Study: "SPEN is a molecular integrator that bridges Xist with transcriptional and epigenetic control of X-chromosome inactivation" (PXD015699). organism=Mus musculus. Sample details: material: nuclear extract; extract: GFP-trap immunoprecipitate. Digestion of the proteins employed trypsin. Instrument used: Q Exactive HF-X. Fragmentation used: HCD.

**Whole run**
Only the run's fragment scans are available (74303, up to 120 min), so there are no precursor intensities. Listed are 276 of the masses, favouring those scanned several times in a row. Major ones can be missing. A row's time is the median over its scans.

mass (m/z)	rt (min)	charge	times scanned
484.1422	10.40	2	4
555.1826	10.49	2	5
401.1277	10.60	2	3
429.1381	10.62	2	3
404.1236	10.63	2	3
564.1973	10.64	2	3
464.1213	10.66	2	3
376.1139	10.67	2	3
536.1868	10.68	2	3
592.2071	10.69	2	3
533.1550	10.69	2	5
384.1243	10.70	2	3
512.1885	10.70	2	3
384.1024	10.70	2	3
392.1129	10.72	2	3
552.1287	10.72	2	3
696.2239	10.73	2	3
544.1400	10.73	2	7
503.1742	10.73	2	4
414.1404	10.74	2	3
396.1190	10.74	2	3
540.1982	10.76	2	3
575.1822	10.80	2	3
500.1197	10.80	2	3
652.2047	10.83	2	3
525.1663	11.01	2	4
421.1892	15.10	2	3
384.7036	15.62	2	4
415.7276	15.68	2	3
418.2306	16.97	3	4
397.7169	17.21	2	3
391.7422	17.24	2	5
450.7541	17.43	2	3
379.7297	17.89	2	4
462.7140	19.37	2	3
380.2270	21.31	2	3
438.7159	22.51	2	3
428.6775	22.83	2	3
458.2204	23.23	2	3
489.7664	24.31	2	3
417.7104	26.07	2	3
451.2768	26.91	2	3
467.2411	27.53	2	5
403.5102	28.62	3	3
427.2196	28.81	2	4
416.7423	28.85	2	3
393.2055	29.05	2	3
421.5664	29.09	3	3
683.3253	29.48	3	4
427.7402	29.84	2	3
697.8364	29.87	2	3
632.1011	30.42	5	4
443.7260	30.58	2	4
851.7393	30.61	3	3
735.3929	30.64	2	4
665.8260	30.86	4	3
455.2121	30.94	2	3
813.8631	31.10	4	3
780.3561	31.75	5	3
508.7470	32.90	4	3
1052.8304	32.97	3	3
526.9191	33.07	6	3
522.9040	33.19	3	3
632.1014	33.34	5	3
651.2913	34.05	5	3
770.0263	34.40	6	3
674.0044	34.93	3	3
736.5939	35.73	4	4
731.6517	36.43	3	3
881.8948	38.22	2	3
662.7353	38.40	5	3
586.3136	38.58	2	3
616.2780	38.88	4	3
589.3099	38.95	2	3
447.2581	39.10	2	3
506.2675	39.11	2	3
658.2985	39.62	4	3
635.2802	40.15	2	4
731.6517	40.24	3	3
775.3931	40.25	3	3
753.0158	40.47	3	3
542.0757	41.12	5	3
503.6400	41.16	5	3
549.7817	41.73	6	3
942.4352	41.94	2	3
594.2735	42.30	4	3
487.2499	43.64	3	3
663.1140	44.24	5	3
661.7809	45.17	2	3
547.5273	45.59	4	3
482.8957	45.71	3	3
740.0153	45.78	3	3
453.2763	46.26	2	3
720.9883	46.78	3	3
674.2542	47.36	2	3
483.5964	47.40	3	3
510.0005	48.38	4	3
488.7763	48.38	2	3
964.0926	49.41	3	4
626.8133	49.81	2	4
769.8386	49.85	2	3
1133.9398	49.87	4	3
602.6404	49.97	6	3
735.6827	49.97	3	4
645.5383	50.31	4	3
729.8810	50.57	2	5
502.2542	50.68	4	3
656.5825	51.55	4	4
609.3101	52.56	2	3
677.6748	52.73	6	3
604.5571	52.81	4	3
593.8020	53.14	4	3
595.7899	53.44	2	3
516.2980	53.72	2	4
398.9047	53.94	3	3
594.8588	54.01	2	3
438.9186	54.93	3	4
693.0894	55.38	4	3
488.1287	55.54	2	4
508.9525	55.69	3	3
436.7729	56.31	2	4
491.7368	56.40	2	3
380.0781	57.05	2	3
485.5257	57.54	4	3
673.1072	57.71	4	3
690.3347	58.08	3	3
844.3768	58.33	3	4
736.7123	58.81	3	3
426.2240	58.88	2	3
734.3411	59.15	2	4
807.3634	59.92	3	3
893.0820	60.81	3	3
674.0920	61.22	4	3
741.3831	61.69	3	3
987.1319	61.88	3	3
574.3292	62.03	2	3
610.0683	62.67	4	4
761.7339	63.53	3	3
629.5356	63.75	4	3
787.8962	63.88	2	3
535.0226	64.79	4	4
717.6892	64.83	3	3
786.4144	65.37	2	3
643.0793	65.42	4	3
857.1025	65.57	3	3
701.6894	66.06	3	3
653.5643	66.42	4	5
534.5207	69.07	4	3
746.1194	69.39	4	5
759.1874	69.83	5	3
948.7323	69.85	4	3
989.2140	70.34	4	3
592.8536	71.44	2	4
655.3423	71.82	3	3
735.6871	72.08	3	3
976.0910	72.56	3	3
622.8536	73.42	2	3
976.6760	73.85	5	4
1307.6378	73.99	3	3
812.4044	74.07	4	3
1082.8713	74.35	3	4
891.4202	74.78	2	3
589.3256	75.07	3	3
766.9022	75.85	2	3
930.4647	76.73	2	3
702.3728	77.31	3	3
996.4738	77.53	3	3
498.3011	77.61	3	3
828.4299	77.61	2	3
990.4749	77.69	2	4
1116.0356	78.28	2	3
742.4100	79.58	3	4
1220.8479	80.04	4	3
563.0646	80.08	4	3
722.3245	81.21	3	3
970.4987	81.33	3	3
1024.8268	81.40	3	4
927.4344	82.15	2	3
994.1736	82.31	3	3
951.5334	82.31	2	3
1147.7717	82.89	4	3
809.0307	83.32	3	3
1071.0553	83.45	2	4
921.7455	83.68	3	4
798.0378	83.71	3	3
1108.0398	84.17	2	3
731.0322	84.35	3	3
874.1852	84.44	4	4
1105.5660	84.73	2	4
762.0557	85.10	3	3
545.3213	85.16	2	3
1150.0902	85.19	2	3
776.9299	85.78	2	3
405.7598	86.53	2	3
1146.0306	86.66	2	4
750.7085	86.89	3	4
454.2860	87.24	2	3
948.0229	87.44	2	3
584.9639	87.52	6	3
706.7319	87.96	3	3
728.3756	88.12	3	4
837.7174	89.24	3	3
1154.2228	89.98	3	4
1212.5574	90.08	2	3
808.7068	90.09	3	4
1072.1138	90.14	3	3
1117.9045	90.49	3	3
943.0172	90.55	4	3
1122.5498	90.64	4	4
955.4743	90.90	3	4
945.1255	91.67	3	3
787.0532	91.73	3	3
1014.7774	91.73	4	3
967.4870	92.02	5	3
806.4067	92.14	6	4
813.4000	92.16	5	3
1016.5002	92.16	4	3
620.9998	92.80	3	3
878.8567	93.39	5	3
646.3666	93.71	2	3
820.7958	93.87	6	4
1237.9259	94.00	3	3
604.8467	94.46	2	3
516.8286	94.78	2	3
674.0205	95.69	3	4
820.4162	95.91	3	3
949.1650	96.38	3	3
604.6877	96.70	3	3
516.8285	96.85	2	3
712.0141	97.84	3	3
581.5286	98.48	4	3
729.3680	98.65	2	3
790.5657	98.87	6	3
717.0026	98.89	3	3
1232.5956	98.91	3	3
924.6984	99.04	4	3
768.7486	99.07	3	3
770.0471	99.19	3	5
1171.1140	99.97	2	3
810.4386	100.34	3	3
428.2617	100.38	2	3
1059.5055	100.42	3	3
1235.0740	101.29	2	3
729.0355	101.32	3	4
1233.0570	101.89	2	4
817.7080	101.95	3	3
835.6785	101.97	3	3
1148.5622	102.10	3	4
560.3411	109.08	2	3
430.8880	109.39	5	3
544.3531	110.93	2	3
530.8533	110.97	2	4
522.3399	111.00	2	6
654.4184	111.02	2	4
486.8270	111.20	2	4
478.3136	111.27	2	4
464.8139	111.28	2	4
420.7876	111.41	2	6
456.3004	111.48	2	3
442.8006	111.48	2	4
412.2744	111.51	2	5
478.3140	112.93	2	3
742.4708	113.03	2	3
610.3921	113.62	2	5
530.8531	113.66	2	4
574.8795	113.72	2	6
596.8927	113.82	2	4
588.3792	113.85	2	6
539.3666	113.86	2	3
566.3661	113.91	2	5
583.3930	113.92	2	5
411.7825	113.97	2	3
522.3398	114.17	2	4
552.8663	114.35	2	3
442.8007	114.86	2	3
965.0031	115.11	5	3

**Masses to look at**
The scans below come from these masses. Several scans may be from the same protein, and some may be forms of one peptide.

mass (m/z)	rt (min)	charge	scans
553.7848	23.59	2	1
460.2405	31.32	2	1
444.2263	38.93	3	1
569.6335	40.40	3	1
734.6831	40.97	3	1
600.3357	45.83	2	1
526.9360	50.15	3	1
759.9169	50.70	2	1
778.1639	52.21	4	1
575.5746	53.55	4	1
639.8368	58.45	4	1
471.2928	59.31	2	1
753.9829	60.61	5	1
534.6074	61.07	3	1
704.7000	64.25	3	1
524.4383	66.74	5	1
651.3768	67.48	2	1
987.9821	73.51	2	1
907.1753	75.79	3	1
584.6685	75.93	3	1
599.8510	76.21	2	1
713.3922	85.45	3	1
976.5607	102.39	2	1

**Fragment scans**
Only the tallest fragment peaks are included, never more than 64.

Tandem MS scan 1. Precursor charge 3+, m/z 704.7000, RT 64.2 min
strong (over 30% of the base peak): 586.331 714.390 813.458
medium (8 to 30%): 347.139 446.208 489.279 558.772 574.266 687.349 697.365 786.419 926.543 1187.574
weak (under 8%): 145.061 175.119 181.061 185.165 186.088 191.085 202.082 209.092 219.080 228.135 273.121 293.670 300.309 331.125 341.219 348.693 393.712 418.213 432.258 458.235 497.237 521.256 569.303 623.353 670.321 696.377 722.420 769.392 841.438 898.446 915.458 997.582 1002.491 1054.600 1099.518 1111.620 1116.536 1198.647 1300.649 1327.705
Call: unknown

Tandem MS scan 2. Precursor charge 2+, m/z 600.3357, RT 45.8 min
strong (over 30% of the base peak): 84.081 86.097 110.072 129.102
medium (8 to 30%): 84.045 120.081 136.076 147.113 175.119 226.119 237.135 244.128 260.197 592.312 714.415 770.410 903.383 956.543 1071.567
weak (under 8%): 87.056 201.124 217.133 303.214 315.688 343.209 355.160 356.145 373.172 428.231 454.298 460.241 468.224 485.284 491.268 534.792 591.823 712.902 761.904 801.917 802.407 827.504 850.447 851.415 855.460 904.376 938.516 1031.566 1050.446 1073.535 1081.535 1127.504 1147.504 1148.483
Call: KDELDPLLTR (very high, 99%)
Protein: Pre-mRNA-splicing factor CWC22 homolog (Cwc22, Q8C5N3)
Annotation:
m/z 175.119: y_1
m/z 714.415: y_6
m/z 827.504: y_7
m/z 956.543: y_8
m/z 1071.567: y_9
m/z 244.128: b_2
m/z 373.172: b_3
m/z 226.119: b_2-18
m/z 355.160: b_3-18
m/z 356.145: b_3-17
m/z 591.823: p-17^2
m/z 84.045: imm(E-18)
m/z 84.081: imm(K-17)
m/z 86.097: imm(L/I)

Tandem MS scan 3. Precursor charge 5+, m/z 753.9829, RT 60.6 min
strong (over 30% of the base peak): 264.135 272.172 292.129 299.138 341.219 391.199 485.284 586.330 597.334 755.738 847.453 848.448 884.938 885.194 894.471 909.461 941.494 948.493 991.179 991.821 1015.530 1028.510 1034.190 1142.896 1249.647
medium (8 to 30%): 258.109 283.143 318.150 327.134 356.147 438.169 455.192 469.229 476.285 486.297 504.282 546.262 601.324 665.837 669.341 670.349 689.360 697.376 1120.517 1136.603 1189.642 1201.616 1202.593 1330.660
Call: VLQYYQESEKPEELGSVTVQKEYSSSFDRVIK (high, 90%)
Protein: Mitochondrial carrier homolog 2 (Mtch2, Q791V5)
Annotation:
m/z 1201.616: y_10
m/z 601.324: y_10^2
m/z 1330.660: y_11
m/z 665.837: y_11^2
m/z 1015.530: y_18^2
m/z 1136.603: y_20^2
m/z 1249.647: y_22^2
m/z 991.179: y_26^3
m/z 341.219: b_3
m/z 504.282: b_4
m/z 847.453: y_7-17
m/z 476.285: a_4
m/z 356.147: internal PEE
m/z 455.192: internal QYY
m/z 469.229: internal PEEL

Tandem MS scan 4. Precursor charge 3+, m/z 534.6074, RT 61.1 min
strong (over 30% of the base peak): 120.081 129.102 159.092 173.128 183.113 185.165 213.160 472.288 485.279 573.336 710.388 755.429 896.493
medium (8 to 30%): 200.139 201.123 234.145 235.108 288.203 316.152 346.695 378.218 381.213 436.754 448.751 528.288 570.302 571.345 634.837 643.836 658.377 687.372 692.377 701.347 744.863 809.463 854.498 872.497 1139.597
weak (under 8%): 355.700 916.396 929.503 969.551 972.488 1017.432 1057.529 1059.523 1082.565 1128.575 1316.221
Call: ISDFGWSVHTPSLR (very high, 99%)
Protein: Aurora kinase C (Aurkc, O88445)
Annotation:
m/z 288.203: y_2
m/z 472.288: y_4
m/z 573.336: y_5
m/z 710.388: y_6
m/z 355.700: y_6^2
m/z 809.463: y_7
m/z 896.493: y_8
m/z 448.751: y_8^2
m/z 1082.565: y_9
m/z 1139.597: y_10
m/z 570.302: y_10^2
m/z 643.836: y_11^2
m/z 701.347: y_12^2
m/z 744.863: y_13^2
m/z 201.123: b_2
m/z 316.152: b_3
m/z 692.377: y_6-18
m/z 346.695: y_6-18^2
m/z 183.113: b_2-18
m/z 173.128: a_2
m/z 120.081: imm(F)
m/z 159.092: imm(W)

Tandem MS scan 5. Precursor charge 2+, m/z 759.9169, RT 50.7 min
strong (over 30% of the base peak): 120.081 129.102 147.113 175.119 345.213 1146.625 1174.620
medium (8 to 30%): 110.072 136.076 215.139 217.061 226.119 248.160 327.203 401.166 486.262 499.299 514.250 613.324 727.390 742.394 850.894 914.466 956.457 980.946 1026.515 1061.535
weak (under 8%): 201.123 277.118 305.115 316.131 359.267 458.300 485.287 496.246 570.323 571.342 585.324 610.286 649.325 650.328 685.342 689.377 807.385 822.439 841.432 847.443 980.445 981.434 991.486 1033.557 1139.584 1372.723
Call: TRLDNGVTGFIPTK (high, 90%)
Protein: Transcription elongation factor SPT6 (Supt6h, Q62383)
Annotation:
m/z 147.113: y_1
m/z 248.160: y_2
m/z 345.213: y_3
m/z 458.300: y_4
m/z 1033.557: y_10
m/z 486.262: b_4
m/z 914.466: b_9
m/z 1061.535: b_10
m/z 1174.620: b_11
m/z 1372.723: b_13
m/z 129.102: y_1-18
m/z 327.203: y_3-18
m/z 1146.625: a_11
m/z 201.123: internal VT
m/z 120.081: imm(F)

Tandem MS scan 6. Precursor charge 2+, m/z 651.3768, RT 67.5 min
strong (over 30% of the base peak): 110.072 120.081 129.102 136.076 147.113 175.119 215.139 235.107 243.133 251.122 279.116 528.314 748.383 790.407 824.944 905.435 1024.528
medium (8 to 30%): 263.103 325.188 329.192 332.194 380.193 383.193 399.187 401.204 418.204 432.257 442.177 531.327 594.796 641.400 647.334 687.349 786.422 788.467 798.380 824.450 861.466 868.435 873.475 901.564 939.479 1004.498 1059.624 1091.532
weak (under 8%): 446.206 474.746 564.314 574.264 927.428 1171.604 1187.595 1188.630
Call: IEGTLFLPVQGK (very high, 99%)
Protein: Treslin (Ticrr, Q8BQ33)
Annotation:
m/z 147.113: y_1
m/z 332.194: y_3
m/z 528.314: y_5
m/z 641.400: y_6
m/z 788.467: y_7
m/z 901.564: y_8
m/z 1059.624: y_10
m/z 243.133: b_2
m/z 401.204: b_4
m/z 129.102: y_1-18
m/z 383.193: b_4-18
m/z 215.139: a_2
m/z 325.188: internal PVQ
m/z 120.081: imm(F)
Likely also present: MFYLTTELER (2+), giving y_1 175.119, b_2 279.116, b_3 442.177, y_5 647.334, y_6 748.383, y_7 861.466, y_8 1024.528, y_9 1171.604

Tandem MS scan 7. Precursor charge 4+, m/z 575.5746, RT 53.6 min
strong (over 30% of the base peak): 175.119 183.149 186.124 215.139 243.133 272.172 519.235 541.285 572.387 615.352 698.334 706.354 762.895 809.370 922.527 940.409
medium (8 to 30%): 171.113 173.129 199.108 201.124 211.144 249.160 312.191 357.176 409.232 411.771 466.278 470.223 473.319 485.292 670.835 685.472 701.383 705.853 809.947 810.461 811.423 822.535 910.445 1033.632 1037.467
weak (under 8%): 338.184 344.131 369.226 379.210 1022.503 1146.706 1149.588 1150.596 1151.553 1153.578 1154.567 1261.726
Call: LENVPKEDLDLPNHLVGLKR (very high, 99%)
Protein: DNA polymerase epsilon catalytic subunit A (Pole, Q9WVF7)
Annotation:
m/z 175.119: y_1
m/z 473.319: y_4
m/z 572.387: y_5
m/z 685.472: y_6
m/z 822.535: y_7
m/z 411.771: y_7^2
m/z 1033.632: y_9
m/z 1146.706: y_10
m/z 1261.726: y_11
m/z 809.947: y_14^2
m/z 922.527: y_16^2
m/z 615.352: y_16^3
m/z 243.133: b_2
m/z 357.176: b_3
m/z 1153.578: b_10
m/z 215.139: a_2
m/z 470.223: internal PKED
m/z 698.334: internal PKEDLD

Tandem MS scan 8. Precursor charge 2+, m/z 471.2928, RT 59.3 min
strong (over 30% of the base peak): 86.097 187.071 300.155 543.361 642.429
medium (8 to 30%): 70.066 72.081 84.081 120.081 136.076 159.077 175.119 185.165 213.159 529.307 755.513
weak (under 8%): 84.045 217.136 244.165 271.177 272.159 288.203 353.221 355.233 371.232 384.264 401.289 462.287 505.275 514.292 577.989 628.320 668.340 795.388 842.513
Call: GELVAAILR (very high, 99%)
Protein: Isoform 3 of Kelch-like protein 13 (Klhl13, Q80TF4-3) (or a close relative)
Annotation:
m/z 175.119: y_1
m/z 288.203: y_2
m/z 401.289: y_3
m/z 543.361: y_5
m/z 642.429: y_6
m/z 755.513: y_7
m/z 187.071: b_2
m/z 300.155: b_3
m/z 271.177: y_2-17
m/z 384.264: y_3-17
m/z 159.077: a_2
m/z 272.159: a_3
m/z 462.287: p-18^2
m/z 185.165: internal LV-28
m/z 213.159: internal LV
m/z 355.233: internal LVAA
m/z 72.081: imm(V)
m/z 84.045: imm(E-18)
m/z 86.097: imm(L/I)

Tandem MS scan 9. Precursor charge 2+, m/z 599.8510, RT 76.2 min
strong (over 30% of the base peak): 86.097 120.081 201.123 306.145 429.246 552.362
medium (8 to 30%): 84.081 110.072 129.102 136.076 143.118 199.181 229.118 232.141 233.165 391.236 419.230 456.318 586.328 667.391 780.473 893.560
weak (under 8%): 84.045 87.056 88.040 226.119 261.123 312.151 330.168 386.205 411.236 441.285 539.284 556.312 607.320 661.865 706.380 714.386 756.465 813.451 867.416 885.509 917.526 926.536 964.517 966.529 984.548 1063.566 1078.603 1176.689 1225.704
Call: unknown

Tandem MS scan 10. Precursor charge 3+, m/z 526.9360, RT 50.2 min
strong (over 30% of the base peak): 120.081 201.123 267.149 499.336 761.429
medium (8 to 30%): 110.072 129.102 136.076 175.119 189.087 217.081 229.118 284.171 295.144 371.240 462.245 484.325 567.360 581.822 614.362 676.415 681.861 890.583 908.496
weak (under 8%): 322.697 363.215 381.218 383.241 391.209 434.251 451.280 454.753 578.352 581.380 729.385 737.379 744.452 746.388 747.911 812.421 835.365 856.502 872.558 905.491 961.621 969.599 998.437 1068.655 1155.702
Call: SEAEFRDYPPVLR (very high, 99%)
Protein: Transcription elongation factor SPT6 (Supt6h, Q62383)
Annotation:
m/z 175.119: y_1
m/z 484.325: y_4
m/z 581.380: y_5
m/z 744.452: y_6
m/z 581.822: y_9^2
m/z 681.861: y_11^2
m/z 746.388: y_12^2
m/z 217.081: b_2
m/z 835.365: b_7
m/z 998.437: b_8
m/z 737.379: y_12-18^2
m/z 189.087: a_2
m/z 120.081: imm(F)
m/z 136.076: imm(Y)
Likely also present: VEPVGHAPLLALVHK (3+), giving b_2 229.118, y_2 284.171, y_3 383.241, y_5 567.360, y_8 890.583, y_9 961.621, y_11 1155.702

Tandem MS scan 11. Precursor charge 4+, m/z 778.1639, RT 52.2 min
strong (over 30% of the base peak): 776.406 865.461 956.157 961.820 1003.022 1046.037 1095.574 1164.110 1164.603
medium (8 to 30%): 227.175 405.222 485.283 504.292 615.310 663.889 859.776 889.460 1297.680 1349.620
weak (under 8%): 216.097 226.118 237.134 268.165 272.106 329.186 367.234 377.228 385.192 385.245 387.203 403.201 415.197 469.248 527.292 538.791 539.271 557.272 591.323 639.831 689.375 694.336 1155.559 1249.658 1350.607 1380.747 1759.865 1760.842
Call: LIGTMPGIHVSPEQQQQQLHSLREQVR (high, 90%)
Protein: Mediator of RNA polymerase II transcription subunit 9 (Med9, Q8VCS6)
Annotation:
m/z 1046.037: y_17^2
m/z 1095.574: y_18^2
m/z 1164.110: y_19^2
m/z 776.406: y_19^3
m/z 1297.680: y_22^2
m/z 865.461: y_22^3
m/z 961.820: y_25^3
m/z 227.175: b_2
m/z 385.245: b_4
m/z 367.234: b_4-18
m/z 237.134: internal HV
m/z 268.165: internal PGI
m/z 403.201: internal IGTM
m/z 405.222: internal PGIH
m/z 504.292: internal PGIHV
m/z 527.292: internal LREQ
m/z 591.323: internal PGIHVS
m/z 1164.603: y_19^2 M+1

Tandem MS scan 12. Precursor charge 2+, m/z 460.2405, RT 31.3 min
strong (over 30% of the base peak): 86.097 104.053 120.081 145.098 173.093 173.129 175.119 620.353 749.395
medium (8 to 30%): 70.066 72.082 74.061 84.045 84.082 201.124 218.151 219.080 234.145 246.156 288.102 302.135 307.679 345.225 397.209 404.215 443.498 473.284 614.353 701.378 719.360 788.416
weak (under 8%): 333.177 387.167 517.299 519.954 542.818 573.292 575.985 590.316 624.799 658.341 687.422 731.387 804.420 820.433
Call: SLEQDLSK (very low, 30%)
Protein: Treslin (Ticrr, Q8BQ33) (or a close relative), if the peptide is right
Annotation:
m/z 234.145: y_2
m/z 590.316: y_5
m/z 719.360: y_6
m/z 201.124: b_2
m/z 573.292: y_5-17
m/z 173.129: a_2
m/z 84.045: imm(E-18)
m/z 84.082: imm(K-17)
m/z 86.097: imm(L/I)
Likely also present: MSSPLADAK (2+), giving y_2 218.151, b_2 219.080, y_3 333.177, y_4 404.215, y_5 517.299, y_6 614.353, y_7 701.378, y_8 788.416

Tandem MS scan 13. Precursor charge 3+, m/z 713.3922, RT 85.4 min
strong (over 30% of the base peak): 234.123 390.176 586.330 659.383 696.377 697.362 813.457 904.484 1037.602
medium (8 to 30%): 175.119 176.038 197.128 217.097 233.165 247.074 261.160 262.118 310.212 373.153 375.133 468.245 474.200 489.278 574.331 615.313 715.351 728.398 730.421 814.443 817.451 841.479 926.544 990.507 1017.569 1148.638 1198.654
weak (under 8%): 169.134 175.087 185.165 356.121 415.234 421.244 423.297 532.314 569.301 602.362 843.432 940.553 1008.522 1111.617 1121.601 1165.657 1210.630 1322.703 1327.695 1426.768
Call: unidentified
A peptide near this m/z would explain some peaks: NFQPVIIFSFSK (2+), giving b_2 262.118, b_3 390.176, y_4 468.245, y_5 615.313, y_6 728.398, y_7 841.479, y_8 940.553, y_9 1037.602, y_10 1165.657

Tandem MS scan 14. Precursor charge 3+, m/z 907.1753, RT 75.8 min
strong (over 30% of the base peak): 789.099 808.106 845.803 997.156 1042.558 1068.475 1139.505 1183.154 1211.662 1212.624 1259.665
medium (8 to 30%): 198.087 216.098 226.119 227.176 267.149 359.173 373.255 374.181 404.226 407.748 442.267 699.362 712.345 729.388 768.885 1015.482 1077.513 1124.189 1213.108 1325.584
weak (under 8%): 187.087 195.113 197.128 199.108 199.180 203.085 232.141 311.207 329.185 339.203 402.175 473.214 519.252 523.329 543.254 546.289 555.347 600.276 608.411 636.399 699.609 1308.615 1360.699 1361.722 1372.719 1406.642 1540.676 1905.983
Call: ALLGPALKDAVLELNASNDRGIDVVR (low, 60%)
Protein: Replication factor C subunit 2 (Rfc2, Q9WUK4), if the peptide is right
Annotation:
m/z 373.255: y_3
m/z 407.748: y_7^2
m/z 1042.558: y_19^2
m/z 1183.154: y_22^2
m/z 1211.662: y_23^2
m/z 808.106: y_23^3
m/z 845.803: y_24^3
m/z 523.329: b_6
m/z 636.399: b_7
m/z 1259.665: y_24-17^2
m/z 608.411: a_7
m/z 226.119: internal GPA
m/z 339.203: internal LGPA
m/z 473.214: internal SNDR

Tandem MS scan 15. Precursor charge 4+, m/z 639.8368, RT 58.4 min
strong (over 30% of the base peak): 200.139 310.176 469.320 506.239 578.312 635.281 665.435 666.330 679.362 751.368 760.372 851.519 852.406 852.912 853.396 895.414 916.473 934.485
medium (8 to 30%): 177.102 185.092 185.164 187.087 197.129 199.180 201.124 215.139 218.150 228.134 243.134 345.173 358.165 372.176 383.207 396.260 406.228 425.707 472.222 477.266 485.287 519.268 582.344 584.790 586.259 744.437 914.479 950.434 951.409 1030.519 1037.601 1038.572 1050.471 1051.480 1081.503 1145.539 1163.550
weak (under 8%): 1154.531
Call: GLVKAPVWWPMKDNPGTTTASTAK (high, 90%)
Protein: Four and a half LIM domains protein 1 (Fhl1, A2AEY2)
Annotation:
m/z 218.150: y_2
m/z 406.228: y_4
m/z 477.266: y_5
m/z 578.312: y_6
m/z 679.362: y_7
m/z 934.485: y_10
m/z 1163.550: y_12
m/z 760.372: y_15^2
m/z 469.320: b_5
m/z 665.435: b_7
m/z 851.519: b_8
m/z 1037.601: b_9
m/z 200.139: y_2-18
m/z 201.124: y_2-17
m/z 916.473: y_10-18
m/z 1030.519: y_11-18
m/z 1145.539: y_12-18
m/z 751.368: y_15-18^2
m/z 383.207: internal PVW
m/z 396.260: internal VKAP
m/z 472.222: internal PMKD

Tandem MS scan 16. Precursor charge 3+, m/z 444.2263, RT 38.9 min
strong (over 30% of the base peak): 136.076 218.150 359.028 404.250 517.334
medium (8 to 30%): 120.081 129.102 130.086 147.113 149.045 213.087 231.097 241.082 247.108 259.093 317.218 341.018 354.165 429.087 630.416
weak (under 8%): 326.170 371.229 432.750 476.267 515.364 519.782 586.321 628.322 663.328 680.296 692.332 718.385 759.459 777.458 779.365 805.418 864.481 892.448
Call: EYSSSFDRVIK (very high, 99%)
Protein: Mitochondrial carrier homolog 2 (Mtch2, Q791V5)
Annotation:
m/z 147.113: y_1
m/z 515.364: y_4
m/z 777.458: y_6
m/z 864.481: y_7
m/z 432.750: y_7^2
m/z 476.267: y_8^2
m/z 519.782: y_9^2
m/z 129.102: y_1-18
m/z 130.086: y_1-17
m/z 759.459: y_6-18
m/z 120.081: imm(F)
m/z 136.076: imm(Y)
Likely also present: EEILSVAK (2+), giving y_2 218.150, b_2 259.093, y_3 317.218, y_4 404.250, y_5 517.334, y_6 630.416

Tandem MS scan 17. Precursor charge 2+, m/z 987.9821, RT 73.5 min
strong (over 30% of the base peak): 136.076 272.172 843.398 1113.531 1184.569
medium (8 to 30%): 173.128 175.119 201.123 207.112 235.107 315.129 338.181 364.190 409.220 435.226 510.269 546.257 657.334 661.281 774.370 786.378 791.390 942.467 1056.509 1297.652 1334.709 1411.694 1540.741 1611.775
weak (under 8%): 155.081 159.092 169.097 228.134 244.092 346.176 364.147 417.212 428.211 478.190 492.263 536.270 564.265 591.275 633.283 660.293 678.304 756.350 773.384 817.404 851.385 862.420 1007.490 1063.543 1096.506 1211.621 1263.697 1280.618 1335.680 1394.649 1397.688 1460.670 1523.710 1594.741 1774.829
Call: SLYAENLAGNVGEFTAYR (very high, 99%)
Protein: Leukocyte receptor cluster member 8 homolog (Leng8, Q8CBY3)
Annotation:
m/z 175.119: y_1
m/z 338.181: y_2
m/z 409.220: y_3
m/z 510.269: y_4
m/z 657.334: y_5
m/z 786.378: y_6
m/z 843.398: y_7
m/z 942.467: y_8
m/z 1056.509: y_9
m/z 1113.531: y_10
m/z 1184.569: y_11
m/z 1297.652: y_12
m/z 1411.694: y_13
m/z 1540.741: y_14
m/z 1611.775: y_15
m/z 1774.829: y_16
m/z 201.123: b_2
m/z 364.190: b_3
m/z 435.226: b_4
m/z 564.265: b_5
m/z 678.304: b_6
m/z 791.390: b_7
m/z 1096.506: y_10-17
m/z 1280.618: y_12-17
m/z 1523.710: y_14-17
m/z 1594.741: y_15-17
m/z 346.176: b_3-18
m/z 417.212: b_4-18
m/z 546.257: b_5-18
m/z 660.293: b_6-18
m/z 661.281: b_6-17
m/z 773.384: b_7-18
m/z 774.370: b_7-17
m/z 173.128: a_2
m/z 536.270: a_5
m/z 207.112: internal YA-28
m/z 228.134: internal NL
m/z 235.107: internal YA
m/z 244.092: internal EN
m/z 315.129: internal AEN
m/z 364.147: internal YAE
m/z 428.211: internal AENL
m/z 478.190: internal YAEN
m/z 136.076: imm(Y)

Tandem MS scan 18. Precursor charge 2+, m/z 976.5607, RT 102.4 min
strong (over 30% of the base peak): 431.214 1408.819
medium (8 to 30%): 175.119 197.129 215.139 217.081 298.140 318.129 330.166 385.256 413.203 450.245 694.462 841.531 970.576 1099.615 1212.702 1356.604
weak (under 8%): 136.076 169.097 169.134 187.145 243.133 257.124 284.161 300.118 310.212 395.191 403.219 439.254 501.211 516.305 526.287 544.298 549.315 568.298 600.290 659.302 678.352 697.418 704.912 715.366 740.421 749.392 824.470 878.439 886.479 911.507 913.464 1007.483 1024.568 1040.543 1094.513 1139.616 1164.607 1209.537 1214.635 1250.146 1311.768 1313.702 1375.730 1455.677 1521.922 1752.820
Call: LTSEIPVLEEFPLVPIR (very high, 99%)
Protein: DNA polymerase epsilon catalytic subunit A (Pole, Q9WVF7)
Annotation:
m/z 175.119: y_1
m/z 385.256: y_3
m/z 694.462: y_6
m/z 841.531: y_7
m/z 970.576: y_8
m/z 1099.615: y_9
m/z 1212.702: y_10
m/z 1311.768: y_11
m/z 1408.819: y_12
m/z 704.912: y_12^2
m/z 215.139: b_2
m/z 431.214: b_4
m/z 544.298: b_5
m/z 740.421: b_7
m/z 911.507: y_16-17^2
m/z 197.129: b_2-18
m/z 284.161: b_3-18
m/z 413.203: b_4-18
m/z 526.287: b_5-18
m/z 187.145: a_2
m/z 403.219: a_4
m/z 516.305: a_5
m/z 217.081: internal SE
m/z 243.133: internal EI
m/z 300.118: internal TSE-18
m/z 310.212: internal IPV
m/z 318.129: internal TSE
m/z 330.166: internal SEI
m/z 439.254: internal EIPV
m/z 568.298: internal PVLEE
m/z 715.366: internal PVLEEF

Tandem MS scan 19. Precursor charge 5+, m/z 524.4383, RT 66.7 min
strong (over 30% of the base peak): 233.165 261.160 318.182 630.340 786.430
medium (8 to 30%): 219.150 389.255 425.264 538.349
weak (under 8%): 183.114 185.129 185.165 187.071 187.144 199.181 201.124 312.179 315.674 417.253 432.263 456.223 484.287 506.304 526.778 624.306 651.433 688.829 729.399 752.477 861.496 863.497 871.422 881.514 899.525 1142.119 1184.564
Call: no confident match

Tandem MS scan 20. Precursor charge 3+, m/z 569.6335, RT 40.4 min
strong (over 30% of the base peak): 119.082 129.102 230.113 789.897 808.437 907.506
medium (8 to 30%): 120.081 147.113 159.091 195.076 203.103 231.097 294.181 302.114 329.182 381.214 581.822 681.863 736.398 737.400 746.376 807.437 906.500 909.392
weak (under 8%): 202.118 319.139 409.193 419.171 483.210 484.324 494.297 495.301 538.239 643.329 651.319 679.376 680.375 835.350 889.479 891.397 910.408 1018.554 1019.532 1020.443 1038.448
Compared with scan 10, this peptide measures about 128.09 Da heavier. The peaks in common include scan 10's y_4, y_9^2, y_11^2 and y_12^2.
Call: KSEAEFRDYPPVLR (high, 90%)
Protein: Transcription elongation factor SPT6 (Supt6h, Q62383)
Annotation:
m/z 484.324: y_4
m/z 581.822: y_9^2
m/z 681.863: y_11^2
m/z 746.376: y_12^2
m/z 789.897: y_13^2
m/z 120.081: imm(F)
Likely also present: TQVAGGQLSFK (2+), giving y_1 147.113, b_2 230.113, y_2 294.181, b_3 329.182, y_3 381.214, y_4 494.297, y_6 679.376, y_7 736.398, y_8 807.437, y_9 906.500

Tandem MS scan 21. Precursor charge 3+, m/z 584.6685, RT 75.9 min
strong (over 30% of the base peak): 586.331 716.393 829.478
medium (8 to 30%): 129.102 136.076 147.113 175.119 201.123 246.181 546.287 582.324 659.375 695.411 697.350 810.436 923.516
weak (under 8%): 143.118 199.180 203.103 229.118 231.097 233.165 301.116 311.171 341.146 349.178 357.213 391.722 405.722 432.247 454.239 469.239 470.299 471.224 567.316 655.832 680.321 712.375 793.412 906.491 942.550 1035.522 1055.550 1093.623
Call: DIKPENLLLGLNGEVK (very high, 99%)
Protein: Aurora kinase C (Aurkc, O88445)
Annotation:
m/z 147.113: y_1
m/z 246.181: y_2
m/z 432.247: y_4
m/z 546.287: y_5
m/z 659.375: y_6
m/z 716.393: y_7
m/z 829.478: y_8
m/z 229.118: b_2
m/z 357.213: b_3
m/z 697.350: b_6
m/z 349.178: b_6^2
m/z 810.436: b_7
m/z 405.722: b_7^2
m/z 923.516: b_8
m/z 1093.623: b_10
m/z 129.102: y_1-18
m/z 680.321: b_6-17
m/z 793.412: b_7-17
m/z 906.491: b_8-17
m/z 201.123: a_2
m/z 301.116: internal NGE
m/z 341.146: internal PEN
m/z 469.239: internal KPEN
m/z 567.316: internal PENLL

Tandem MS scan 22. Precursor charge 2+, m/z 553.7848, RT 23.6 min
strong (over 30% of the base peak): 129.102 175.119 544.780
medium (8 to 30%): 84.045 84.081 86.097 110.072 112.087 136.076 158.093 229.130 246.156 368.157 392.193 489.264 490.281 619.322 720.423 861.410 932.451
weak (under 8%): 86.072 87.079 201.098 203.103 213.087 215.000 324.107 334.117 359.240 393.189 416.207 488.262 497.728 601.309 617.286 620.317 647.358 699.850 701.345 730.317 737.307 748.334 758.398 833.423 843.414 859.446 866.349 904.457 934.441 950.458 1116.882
Call: ETTREMIAR (very high, 99%)
Protein: Mitochondrial carrier homolog 2 (Mtch2, Q791V5)
Annotation:
m/z 175.119: y_1
m/z 246.156: y_2
m/z 359.240: y_3
m/z 490.281: y_4
m/z 619.322: y_5
m/z 489.264: y_8^2
m/z 617.286: b_5
m/z 748.334: b_6
m/z 861.410: b_7
m/z 932.451: b_8
m/z 158.093: y_1-17
m/z 229.130: y_2-17
m/z 601.309: y_5-18
m/z 758.398: y_6-17
m/z 859.446: y_7-17
m/z 213.087: b_2-18
m/z 730.317: b_6-18
m/z 203.103: a_2
m/z 833.423: a_7
m/z 904.457: a_8
m/z 544.780: p-18^2
m/z 84.045: imm(E-18)
m/z 86.097: imm(L/I)
m/z 112.087: imm(R-17)

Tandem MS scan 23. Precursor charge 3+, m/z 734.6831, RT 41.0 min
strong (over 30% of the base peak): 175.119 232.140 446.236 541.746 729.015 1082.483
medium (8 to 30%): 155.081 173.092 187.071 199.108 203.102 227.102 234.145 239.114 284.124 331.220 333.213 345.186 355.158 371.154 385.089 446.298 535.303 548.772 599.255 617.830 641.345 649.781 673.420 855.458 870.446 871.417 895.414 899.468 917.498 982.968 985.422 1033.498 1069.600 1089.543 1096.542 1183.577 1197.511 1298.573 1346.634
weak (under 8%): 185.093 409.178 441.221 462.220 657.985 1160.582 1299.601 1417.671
Call: TEPEQGTLYSPEQTSLHER (high, 90%)
Protein: a variant or close relative of Plakophilin-4 (Pkp4, Q68FH0)
Annotation:
m/z 175.119: y_1
m/z 441.221: y_3
m/z 641.345: y_5
m/z 870.446: y_7
m/z 1096.542: y_9
m/z 548.772: y_9^2
m/z 1183.577: y_10
m/z 1346.634: y_11
m/z 657.985: y_17^3
m/z 203.102: a_2
m/z 729.015: p-17^3

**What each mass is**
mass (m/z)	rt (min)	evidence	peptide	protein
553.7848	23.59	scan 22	ETTREMIAR	Mtch2
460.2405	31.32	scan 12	SLEQDLSK (only a guess)	Ticrr (or a close relative), if the peptide is right
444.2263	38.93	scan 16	EYSSSFDRVIK	Mtch2
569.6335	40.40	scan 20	KSEAEFRDYPPVLR	Supt6h
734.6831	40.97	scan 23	TEPEQGTLYSPEQTSLHER	a variant or close relative of Pkp4
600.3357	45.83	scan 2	KDELDPLLTR	Cwc22
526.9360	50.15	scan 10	SEAEFRDYPPVLR	Supt6h
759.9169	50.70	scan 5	TRLDNGVTGFIPTK	Supt6h
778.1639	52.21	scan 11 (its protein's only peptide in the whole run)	LIGTMPGIHVSPEQQQQQLHSLREQVR	Med9 (rests on one peptide)
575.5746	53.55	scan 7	LENVPKEDLDLPNHLVGLKR	Pole
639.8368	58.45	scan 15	GLVKAPVWWPMKDNPGTTTASTAK	Fhl1
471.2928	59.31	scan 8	GELVAAILR	Klhl13 (or a close relative)
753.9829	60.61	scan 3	VLQYYQESEKPEELGSVTVQKEYSSSFDRVIK	Mtch2
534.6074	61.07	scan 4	ISDFGWSVHTPSLR	Aurkc
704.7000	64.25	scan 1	not assigned	-
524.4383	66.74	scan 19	not assigned	-
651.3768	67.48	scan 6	IEGTLFLPVQGK	Ticrr
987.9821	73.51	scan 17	SLYAENLAGNVGEFTAYR	Leng8
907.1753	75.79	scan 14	ALLGPALKDAVLELNASNDRGIDVVR (uncertain)	Rfc2, if the peptide is right
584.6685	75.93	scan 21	DIKPENLLLGLNGEVK	Aurkc
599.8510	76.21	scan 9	not assigned	-
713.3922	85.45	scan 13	not assigned	-
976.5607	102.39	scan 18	LTSEIPVLEEFPLVPIR	Pole

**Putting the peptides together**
- Scans 3, 16 and 22: 3 peptides of Mitochondrial carrier homolog 2 (Mtch2, Q791V5). These scans cover residues 91-131 of its 303 residues.
- Scans 4 and 21: 2 peptides of Aurora kinase C (Aurkc, O88445). These scans cover residues 139-168 of its 276 residues.
- Scans 5, 10 and 20: 3 peptides of Transcription elongation factor SPT6 (Supt6h, Q62383). These scans cover residues 898-911 and 1230-1243 of its 1726 residues.
- Scans 7 and 18: 2 peptides of DNA polymerase epsilon catalytic subunit A (Pole, Q9WVF7). These scans cover residues 131-150 and 1595-1611 of its 2283 residues.